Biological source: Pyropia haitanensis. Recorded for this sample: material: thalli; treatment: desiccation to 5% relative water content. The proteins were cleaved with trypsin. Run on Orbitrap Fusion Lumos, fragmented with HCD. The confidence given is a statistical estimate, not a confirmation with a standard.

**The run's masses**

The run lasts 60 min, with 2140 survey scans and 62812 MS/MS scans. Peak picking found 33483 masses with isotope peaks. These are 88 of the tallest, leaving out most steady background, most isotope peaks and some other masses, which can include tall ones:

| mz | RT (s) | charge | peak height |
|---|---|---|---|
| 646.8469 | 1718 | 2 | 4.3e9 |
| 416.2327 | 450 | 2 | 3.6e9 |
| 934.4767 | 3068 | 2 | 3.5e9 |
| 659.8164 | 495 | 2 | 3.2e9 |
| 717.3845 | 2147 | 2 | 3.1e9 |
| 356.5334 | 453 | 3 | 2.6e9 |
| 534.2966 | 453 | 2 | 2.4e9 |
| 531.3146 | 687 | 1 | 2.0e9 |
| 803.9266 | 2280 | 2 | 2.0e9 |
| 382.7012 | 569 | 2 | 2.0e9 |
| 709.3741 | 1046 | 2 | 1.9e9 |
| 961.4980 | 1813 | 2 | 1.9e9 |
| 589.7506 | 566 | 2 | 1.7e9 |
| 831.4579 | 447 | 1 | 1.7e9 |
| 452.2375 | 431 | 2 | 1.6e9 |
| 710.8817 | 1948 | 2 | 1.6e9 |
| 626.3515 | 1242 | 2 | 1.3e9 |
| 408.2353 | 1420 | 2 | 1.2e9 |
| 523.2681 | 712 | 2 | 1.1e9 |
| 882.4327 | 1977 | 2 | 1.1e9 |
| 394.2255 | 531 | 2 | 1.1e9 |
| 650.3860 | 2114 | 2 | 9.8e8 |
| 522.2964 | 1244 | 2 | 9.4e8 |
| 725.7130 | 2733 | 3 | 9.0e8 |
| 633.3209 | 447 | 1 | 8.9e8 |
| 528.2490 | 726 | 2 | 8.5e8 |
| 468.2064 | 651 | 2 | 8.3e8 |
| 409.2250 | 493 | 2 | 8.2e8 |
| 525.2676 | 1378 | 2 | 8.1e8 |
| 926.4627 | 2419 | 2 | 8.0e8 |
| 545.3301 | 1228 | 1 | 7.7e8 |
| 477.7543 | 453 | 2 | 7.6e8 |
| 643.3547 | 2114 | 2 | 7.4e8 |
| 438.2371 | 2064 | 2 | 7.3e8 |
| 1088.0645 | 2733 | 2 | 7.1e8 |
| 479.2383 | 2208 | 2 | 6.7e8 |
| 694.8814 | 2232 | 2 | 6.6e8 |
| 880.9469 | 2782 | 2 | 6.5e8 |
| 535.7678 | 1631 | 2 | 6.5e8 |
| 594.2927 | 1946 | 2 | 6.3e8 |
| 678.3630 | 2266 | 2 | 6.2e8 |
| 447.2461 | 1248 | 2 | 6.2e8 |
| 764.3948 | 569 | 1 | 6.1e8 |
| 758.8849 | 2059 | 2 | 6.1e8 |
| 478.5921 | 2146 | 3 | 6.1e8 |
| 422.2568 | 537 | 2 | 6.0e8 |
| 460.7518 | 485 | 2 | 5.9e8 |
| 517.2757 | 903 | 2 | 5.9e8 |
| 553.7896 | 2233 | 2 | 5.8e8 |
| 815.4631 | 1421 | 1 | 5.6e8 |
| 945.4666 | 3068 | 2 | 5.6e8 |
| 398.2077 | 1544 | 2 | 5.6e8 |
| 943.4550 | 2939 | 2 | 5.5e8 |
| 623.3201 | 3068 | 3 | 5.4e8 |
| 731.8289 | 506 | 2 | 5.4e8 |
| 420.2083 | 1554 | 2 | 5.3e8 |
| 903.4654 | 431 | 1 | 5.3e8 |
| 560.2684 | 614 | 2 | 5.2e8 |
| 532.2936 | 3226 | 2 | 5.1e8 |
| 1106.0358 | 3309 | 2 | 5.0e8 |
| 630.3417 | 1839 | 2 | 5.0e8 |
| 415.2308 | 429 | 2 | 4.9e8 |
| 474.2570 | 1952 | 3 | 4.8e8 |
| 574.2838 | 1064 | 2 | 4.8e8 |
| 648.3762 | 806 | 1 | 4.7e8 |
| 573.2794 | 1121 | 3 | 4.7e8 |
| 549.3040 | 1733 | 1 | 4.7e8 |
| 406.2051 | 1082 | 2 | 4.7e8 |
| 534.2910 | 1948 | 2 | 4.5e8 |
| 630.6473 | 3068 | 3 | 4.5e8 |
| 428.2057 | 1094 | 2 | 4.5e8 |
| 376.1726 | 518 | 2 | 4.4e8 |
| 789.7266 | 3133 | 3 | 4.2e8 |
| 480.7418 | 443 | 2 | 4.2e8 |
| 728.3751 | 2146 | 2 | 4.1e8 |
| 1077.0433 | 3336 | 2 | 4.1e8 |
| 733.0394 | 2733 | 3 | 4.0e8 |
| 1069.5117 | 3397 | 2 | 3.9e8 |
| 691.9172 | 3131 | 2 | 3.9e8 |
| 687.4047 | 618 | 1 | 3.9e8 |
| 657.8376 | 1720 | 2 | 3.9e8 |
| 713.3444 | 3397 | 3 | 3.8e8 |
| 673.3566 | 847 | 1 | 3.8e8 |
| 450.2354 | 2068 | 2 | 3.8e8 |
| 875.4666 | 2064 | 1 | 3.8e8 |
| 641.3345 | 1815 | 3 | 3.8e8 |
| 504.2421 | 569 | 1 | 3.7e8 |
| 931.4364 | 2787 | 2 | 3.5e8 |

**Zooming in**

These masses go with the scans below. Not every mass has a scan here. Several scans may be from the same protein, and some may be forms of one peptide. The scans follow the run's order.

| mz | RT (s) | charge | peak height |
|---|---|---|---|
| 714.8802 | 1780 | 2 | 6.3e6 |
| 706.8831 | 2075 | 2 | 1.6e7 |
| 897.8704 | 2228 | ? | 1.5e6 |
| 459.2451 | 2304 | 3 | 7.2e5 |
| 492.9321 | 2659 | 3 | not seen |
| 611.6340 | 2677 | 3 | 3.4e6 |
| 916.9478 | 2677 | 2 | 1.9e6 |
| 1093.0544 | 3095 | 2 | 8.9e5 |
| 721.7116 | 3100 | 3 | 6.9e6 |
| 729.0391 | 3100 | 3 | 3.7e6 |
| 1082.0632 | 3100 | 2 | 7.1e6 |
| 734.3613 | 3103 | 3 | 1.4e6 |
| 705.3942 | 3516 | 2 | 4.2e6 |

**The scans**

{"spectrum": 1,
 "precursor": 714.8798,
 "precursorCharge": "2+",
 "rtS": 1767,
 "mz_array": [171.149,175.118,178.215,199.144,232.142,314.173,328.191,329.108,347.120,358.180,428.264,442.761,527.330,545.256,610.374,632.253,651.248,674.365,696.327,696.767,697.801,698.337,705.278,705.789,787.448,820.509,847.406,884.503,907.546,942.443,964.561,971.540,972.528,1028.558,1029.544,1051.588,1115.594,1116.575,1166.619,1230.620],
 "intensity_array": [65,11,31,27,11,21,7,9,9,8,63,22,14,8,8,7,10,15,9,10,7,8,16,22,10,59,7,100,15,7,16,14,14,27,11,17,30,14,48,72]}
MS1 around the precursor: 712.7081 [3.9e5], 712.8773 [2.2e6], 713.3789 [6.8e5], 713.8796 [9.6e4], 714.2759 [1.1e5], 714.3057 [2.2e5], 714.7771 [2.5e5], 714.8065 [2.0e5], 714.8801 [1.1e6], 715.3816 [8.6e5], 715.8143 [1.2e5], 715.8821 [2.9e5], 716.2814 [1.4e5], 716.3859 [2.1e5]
Peak annotations:
| m/z | ion |
|---|---|
| 175.118 | y1 |
| 232.142 | y2 |
| 428.264 | y4 |
| 527.330 | y5 |
| 674.365 | y6 |
| 787.448 | y7 |
| 884.503 | y8 |
| 442.761 | y8^2 |
| 971.540 | y9 |
| 1028.558 | y10 |
| 1115.594 | y11 |
| 1230.620 | y12 |
| 199.144 | b2 |
| 314.173 | b3 |
| 545.256 | b6 |
| 820.509 | y8-CH4SO |
| 964.561 | y10-CH4SO |
| 1051.588 | y11-CH4SO |
| 1166.619 | y12-CH4SO |
| 171.149 | a2 |
| 347.120 | int(DSGS) |
| 358.180 | int(PIM[Oxidation]) |
Peptide: VVDSGSPIM[Oxidation]VPVGR
Probability: 0.99

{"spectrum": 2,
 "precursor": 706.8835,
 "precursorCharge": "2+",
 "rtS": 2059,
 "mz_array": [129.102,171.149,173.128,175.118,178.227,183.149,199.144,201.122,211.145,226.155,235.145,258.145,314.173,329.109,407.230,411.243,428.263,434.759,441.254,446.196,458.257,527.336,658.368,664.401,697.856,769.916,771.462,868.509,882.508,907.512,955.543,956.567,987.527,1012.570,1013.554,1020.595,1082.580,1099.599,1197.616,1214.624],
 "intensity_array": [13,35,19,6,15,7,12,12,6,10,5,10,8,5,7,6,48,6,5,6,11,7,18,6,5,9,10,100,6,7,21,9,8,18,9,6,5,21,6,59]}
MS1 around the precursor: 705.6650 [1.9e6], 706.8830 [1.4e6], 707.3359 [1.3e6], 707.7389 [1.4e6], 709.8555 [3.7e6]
Relative to scan 1, this peptide measures about 15.99 Da lighter. The peaks in common include that scan's b2, b3, y1, y4 and y5. Moved by the same mass, divided by the ion's charge: that scan's y6 to 658.368, y7 to 771.462, y8 to 868.509, y8^2 to 434.759, y9 to 955.543.
Peak annotations:
| m/z | ion |
|---|---|
| 175.118 | y1 |
| 428.263 | y4 |
| 527.336 | y5 |
| 658.368 | y6 |
| 771.462 | y7 |
| 868.509 | y8 |
| 434.759 | y8^2 |
| 955.543 | y9 |
| 1012.570 | y10 |
| 1099.599 | y11 |
| 1214.624 | y12 |
| 199.144 | b2 |
| 314.173 | b3 |
| 411.243 | y4-NH3 |
| 1082.580 | y11-NH3 |
| 1197.616 | y12-NH3 |
| 171.149 | a2 |
| 183.149 | int(PI-CO) |
| 211.145 | int(PI) |
| 441.254 | int(PIMV) |
Peptide: VVDSGSPIMVPVGR
Probability: 0.99

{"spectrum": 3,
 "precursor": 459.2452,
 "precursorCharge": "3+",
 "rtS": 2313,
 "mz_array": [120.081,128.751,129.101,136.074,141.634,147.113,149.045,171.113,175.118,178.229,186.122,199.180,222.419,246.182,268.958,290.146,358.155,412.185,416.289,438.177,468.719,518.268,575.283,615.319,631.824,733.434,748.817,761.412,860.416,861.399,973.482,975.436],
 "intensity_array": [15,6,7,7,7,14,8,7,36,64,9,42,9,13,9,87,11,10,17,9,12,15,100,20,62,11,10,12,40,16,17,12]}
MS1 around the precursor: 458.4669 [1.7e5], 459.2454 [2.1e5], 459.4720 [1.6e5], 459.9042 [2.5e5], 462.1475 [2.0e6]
Peak annotations:
| m/z | ion |
|---|---|
| 175.118 | y1 |
| 290.146 | y2 |
| 615.319 | y5 |
| 412.185 | y7^2 |
| 468.719 | y8^2 |
| 518.268 | y9^2 |
| 575.283 | y10^2 |
| 631.824 | y11^2 |
| 761.412 | b7 |
| 199.180 | a2 |
| 171.113 | int(IG) |
Peptide: IINVIGEPIDDR and a sodium ion in place of a proton (+21.982 Da), position not fixed by the fragments
Probability: 0.90

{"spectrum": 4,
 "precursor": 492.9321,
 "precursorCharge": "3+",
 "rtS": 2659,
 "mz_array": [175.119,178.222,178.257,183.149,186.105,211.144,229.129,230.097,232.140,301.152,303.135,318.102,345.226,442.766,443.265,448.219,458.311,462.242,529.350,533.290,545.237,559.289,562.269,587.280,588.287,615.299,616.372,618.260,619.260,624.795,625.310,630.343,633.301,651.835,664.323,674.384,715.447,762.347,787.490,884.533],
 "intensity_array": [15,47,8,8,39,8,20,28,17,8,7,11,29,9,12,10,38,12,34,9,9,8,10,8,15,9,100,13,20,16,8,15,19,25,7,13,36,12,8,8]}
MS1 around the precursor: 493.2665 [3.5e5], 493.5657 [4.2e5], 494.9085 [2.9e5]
Peak annotations:
| m/z | ion |
|---|---|
| 175.119 | y1 |
| 232.140 | y2 |
| 345.226 | y3 |
| 458.311 | y4 |
| 529.350 | y5 |
| 616.372 | y6 |
| 715.447 | y7 |
| 448.219 | b4 |
| 562.269 | b5 |
| 633.301 | b6 |
| 762.347 | b7 |
| 545.237 | b5-NH3 |
| 615.299 | b6-H2O |
| 301.152 | int(TQA) |
Peptide: FTQANAEVSALLGR
Probability: 0.99

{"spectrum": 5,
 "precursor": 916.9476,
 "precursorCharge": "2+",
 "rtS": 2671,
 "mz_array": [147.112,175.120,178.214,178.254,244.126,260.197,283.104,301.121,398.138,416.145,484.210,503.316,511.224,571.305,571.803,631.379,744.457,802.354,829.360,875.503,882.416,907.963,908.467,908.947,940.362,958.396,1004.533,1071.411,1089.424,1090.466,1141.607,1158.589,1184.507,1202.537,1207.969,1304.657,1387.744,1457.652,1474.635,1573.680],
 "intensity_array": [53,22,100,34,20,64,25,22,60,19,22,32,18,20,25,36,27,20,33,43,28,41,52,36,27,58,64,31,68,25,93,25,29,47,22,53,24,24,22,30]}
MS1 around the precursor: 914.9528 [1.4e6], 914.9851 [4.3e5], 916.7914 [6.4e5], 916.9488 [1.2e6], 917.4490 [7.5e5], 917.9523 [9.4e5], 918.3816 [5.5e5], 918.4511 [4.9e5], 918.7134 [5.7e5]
Peak annotations:
| m/z | ion |
|---|---|
| 147.112 | y1 |
| 260.197 | y2 |
| 503.316 | y5 |
| 631.379 | y6 |
| 744.457 | y7 |
| 875.503 | y8 |
| 1004.533 | y9 |
| 1141.607 | y10 |
| 571.305 | y10^2 |
| 1304.657 | y11 |
| 416.145 | b4 |
| 829.360 | b7 |
| 958.396 | b8 |
| 1089.424 | b9 |
| 1202.537 | b10 |
| 1474.635 | b13 |
| 1573.680 | b14 |
| 283.104 | b3-H2O |
| 398.138 | b4-H2O |
| 511.224 | b5-H2O |
| 940.362 | b8-H2O |
| 1071.411 | b9-H2O |
| 1184.507 | b10-H2O |
| 571.803 | y10^2+i |
Peptide: EGNDLYHEMIQSGVIK
Probability: 0.99

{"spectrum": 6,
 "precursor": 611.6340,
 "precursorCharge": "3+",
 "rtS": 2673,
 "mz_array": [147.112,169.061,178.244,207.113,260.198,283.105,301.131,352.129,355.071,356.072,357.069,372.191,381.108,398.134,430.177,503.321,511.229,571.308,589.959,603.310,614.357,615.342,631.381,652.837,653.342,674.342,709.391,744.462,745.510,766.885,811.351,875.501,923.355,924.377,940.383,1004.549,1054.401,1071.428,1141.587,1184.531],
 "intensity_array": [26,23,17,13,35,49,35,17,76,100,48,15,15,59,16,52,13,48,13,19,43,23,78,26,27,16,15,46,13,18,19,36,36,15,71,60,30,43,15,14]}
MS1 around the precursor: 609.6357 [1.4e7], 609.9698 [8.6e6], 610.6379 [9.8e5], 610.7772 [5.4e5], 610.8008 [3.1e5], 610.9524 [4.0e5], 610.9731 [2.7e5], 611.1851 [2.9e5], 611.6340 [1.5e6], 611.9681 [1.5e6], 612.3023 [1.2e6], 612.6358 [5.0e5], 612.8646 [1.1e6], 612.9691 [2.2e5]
Same neutral mass as scan 5, at another charge and at about the same time. Recurring here: scan 5's y2, y5, y6, y7, y8, y9, y10 and y10^2.
Peak annotations:
| m/z | ion |
|---|---|
| 147.112 | y1 |
| 260.198 | y2 |
| 503.321 | y5 |
| 631.381 | y6 |
| 744.462 | y7 |
| 875.501 | y8 |
| 1004.549 | y9 |
| 1141.587 | y10 |
| 571.308 | y10^2 |
| 652.837 | y11^2 |
| 709.391 | y12^2 |
| 766.885 | y13^2 |
| 614.357 | y6-NH3 |
| 169.061 | b2-H2O |
| 283.105 | b3-H2O |
| 398.134 | b4-H2O |
| 811.351 | b7-H2O |
| 940.383 | b8-H2O |
| 1071.428 | b9-H2O |
| 301.131 | int(YH) |
| 372.191 | int(QSGV) |
| 653.342 | y11^2+i |
Peptide: EGNDLYHEMIQSGVIK
Probability: 0.99

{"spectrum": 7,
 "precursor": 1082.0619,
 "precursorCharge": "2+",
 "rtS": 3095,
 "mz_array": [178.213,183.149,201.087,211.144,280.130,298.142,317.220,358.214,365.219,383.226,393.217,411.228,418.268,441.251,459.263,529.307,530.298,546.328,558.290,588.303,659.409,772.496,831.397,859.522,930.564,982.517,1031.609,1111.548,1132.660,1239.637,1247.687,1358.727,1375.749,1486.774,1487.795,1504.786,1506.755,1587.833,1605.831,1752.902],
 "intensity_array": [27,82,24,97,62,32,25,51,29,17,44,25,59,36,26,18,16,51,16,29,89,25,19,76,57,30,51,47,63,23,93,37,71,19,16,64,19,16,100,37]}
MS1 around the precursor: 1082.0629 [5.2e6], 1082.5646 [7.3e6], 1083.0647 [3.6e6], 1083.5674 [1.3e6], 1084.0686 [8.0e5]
Peak annotations:
| m/z | ion |
|---|---|
| 317.220 | y3 |
| 418.268 | y4 |
| 546.328 | y5 |
| 659.409 | y6 |
| 772.496 | y7 |
| 859.522 | y8 |
| 930.564 | y9 |
| 1031.609 | y10 |
| 1132.660 | y11 |
| 1247.687 | y12 |
| 1375.749 | y13 |
| 1504.786 | y14 |
| 1605.831 | y15 |
| 1752.902 | y16 |
| 201.087 | b2 |
| 298.142 | b3 |
| 411.228 | b4 |
| 558.290 | b5 |
| 529.307 | y5-NH3 |
| 1358.727 | y13-NH3 |
| 1486.774 | y14-H2O |
| 1587.833 | y15-H2O |
| 280.130 | b3-H2O |
| 393.217 | b4-H2O |
| 530.298 | a5 |
| 183.149 | int(PL-CO) |
| 211.144 | int(PL) |
| 358.214 | int(PLF) |
| 459.263 | int(PLFT) |
| 588.303 | int(PLFTE) |
Peptide: EAPLFTEQDTTASILQTGIK
Probability: 0.99

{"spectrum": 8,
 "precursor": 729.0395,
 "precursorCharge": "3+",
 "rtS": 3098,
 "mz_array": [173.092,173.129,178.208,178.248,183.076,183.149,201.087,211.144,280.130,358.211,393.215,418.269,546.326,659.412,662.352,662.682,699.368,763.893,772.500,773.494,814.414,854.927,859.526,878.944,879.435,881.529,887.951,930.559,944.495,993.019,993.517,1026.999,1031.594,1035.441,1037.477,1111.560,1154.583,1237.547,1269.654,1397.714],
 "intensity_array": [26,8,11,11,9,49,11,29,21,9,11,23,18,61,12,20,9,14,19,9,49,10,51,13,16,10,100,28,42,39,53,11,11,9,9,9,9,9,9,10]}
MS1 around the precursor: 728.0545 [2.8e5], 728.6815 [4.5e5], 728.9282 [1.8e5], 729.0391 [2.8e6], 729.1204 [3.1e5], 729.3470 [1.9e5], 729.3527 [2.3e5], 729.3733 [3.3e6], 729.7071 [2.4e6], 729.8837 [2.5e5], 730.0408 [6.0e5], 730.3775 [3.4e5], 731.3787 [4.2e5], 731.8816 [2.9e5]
Relative to scan 7, this peptide measures about 21.99 Da heavier. The peaks in common include that scan's b2, y4, y5, y6, y7, y8, y9 and y10. Moved by the same mass: scan 7's y12 to 1269.654, y13 to 1397.714.
Peak annotations:
| m/z | ion |
|---|---|
| 418.269 | y4 |
| 546.326 | y5 |
| 659.412 | y6 |
| 772.500 | y7 |
| 859.526 | y8 |
| 930.559 | y9 |
| 1031.594 | y10 |
| 1269.654 | y12 |
| 1397.714 | y13 |
| 699.368 | y13^2 |
| 763.893 | y14^2 |
| 814.414 | y15^2 |
| 887.951 | y16^2 |
| 944.495 | y17^2 |
| 993.019 | y18^2 |
| 662.352 | y18^3 |
| 201.087 | b2 |
| 878.944 | y16-H2O^2 |
| 879.435 | y16-NH3^2 |
| 183.076 | b2-H2O |
| 280.130 | b3-H2O |
| 393.215 | b4-H2O |
| 1035.441 | b9-H2O |
| 1237.547 | b11-H2O |
| 173.092 | a2 |
| 183.149 | int(PL-CO) |
| 211.144 | int(PL) |
| 358.211 | int(PLF) |
| 662.682 | y18^3+i |
| 993.517 | y18^2+i |
Peptide: EAPLFTEQDTTASILQTGIK with a sodium ion in place of a proton (+21.982 Da) (unlocalised)
Probability: 0.90

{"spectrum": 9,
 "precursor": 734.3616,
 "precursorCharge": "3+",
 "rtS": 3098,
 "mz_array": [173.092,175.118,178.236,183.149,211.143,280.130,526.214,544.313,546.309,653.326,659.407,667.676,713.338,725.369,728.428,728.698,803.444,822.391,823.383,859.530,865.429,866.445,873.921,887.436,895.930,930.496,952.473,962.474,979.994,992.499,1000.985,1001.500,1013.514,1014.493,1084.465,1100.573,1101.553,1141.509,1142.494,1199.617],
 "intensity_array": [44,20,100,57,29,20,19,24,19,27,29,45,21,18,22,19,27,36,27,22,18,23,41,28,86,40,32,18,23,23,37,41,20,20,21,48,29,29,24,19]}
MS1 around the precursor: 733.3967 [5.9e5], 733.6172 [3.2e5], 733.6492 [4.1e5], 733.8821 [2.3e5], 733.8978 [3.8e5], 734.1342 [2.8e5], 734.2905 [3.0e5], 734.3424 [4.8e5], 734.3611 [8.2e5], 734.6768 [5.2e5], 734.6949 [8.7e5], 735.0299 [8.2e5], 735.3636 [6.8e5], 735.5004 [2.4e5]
Peak annotations:
| m/z | ion |
|---|---|
| 659.407 | y6 |
| 859.530 | y8 |
| 822.391 | y15^2 |
| 895.930 | y16^2 |
| 952.473 | y17^2 |
| 1000.985 | y18^2 |
| 992.499 | y18-NH3^2 |
| 280.130 | b3-H2O |
| 173.092 | a2 |
| 728.698 | p-NH3^3 |
Peptide: EAPLFTEQDTTASILQTGIK + a calcium ion in place of two protons (+37.947 Da) (site open)
Probability: 0.40

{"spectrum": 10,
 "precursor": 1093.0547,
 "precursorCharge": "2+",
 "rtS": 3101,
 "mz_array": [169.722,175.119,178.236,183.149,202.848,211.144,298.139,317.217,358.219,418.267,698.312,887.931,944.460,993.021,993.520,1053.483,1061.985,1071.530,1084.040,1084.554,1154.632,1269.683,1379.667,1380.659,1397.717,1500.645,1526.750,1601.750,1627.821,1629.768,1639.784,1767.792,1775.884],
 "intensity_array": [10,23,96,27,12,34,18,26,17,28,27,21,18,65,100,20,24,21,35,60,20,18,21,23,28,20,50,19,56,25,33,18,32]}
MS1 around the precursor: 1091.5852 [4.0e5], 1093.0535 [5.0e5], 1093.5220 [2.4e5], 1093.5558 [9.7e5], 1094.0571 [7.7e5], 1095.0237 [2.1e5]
The same neutral mass as scan 8, in a different charge state and at about the same time. The peaks in common include that scan's y4, y13, y16^2 and y18^2.
Peak annotations:
| m/z | ion |
|---|---|
| 317.217 | y3 |
| 418.267 | y4 |
| 1269.683 | y12 |
| 1397.717 | y13 |
| 1526.750 | y14 |
| 1627.821 | y15 |
| 887.931 | y16^2 |
| 993.021 | y18^2 |
| 298.139 | b3 |
| 1639.784 | b15 |
| 1084.040 | p-H2O^2 |
| 1084.554 | p-NH3^2 |
| 183.149 | int(PL-CO) |
| 211.144 | int(PL) |
| 993.520 | y18^2+i |
Peptide: EAPLFTEQDTTASILQTGIK with a sodium ion in place of a proton (+21.982 Da); the site is not settled
Probability: 0.90

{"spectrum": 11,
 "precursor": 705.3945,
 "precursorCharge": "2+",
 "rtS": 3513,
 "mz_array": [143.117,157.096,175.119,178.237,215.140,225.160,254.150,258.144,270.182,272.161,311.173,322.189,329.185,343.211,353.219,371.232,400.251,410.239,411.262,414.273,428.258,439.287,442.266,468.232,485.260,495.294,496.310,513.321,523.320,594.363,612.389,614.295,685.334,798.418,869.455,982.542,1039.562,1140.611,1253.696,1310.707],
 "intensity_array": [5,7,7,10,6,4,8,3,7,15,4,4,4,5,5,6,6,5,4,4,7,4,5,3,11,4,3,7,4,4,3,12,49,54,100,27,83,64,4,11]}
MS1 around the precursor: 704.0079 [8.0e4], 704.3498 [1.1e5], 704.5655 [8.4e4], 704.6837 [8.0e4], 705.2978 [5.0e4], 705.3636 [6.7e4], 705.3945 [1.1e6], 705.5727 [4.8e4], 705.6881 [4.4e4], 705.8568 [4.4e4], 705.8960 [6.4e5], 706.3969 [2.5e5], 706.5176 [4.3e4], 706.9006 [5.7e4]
Peak annotations:
| m/z | ion |
|---|---|
| 175.119 | y1 |
| 322.189 | y2 |
| 614.295 | y4 |
| 685.334 | y5 |
| 798.418 | y6 |
| 869.455 | y7 |
| 982.542 | y8 |
| 1039.562 | y9 |
| 1140.611 | y10 |
| 1253.696 | y11 |
| 1310.707 | y12 |
| 157.096 | b2 |
| 270.182 | b3 |
| 371.232 | b4 |
| 468.232 | y3-NH3 |
| 353.219 | b4-H2O |
| 410.239 | b5-H2O |
| 594.363 | b7-H2O |
| 215.140 | int(LT) |
| 254.150 | int(GLT-H2O) |
| 272.161 | int(GLT) |
| 329.185 | int(GLTG) |
Peptide: VGLTGLAIAEYFR
Probability: 0.99

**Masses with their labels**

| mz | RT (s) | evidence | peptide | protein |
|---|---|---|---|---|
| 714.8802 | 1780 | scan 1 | VVDSGSPIM[Oxidation]VPVGR | Uncharacterized protein (A0ACC3C0N1) |
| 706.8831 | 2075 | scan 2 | VVDSGSPIMVPVGR | Uncharacterized protein (A0ACC3C0N1) |
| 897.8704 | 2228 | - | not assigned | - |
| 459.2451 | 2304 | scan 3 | IINVIGEPIDDR plus a sodium ion in place of a proton (+21.982 Da), site not determined | Uncharacterized protein (A0ACC3C0N1) |
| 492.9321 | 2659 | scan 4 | FTQANAEVSALLGR | Uncharacterized protein (A0ACC3C0N1) |
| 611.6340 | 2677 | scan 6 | EGNDLYHEMIQSGVIK | Uncharacterized protein (A0ACC3C0N1) |
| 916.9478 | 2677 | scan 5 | EGNDLYHEMIQSGVIK | Uncharacterized protein (A0ACC3C0N1) |
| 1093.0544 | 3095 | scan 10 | EAPLFTEQDTTASILQTGIK and a sodium ion in place of a proton (+21.982 Da), position not fixed by the fragments | Uncharacterized protein (A0ACC3C0N1) |
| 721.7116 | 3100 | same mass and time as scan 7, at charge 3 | EAPLFTEQDTTASILQTGIK | Uncharacterized protein (A0ACC3C0N1) |
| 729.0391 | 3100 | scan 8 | EAPLFTEQDTTASILQTGIK with a sodium ion in place of a proton (+21.982 Da) (unlocalised) | Uncharacterized protein (A0ACC3C0N1) |
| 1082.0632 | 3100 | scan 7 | EAPLFTEQDTTASILQTGIK | Uncharacterized protein (A0ACC3C0N1) |
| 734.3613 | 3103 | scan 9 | EAPLFTEQDTTASILQTGIK, carrying a calcium ion in place of two protons (+37.947 Da) at an undetermined site (only a guess) | Uncharacterized protein (A0ACC3C0N1), if the peptide is right |
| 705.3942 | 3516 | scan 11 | VGLTGLAIAEYFR | Uncharacterized protein (A0ACC3C0N1) |

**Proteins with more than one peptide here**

- Scans 1, 2, 3, 4, 5, 6, 7, 8, 10 and 11: 6 peptides of Uncharacterized protein (I4F81_006437, A0ACC3C0N1, Pyropia yezoensis). These scans cover residues 158-171, 177-188, 202-221, 275-290, 315-327 and 344-357 of its 564 residues. Scan 9 may belong here too.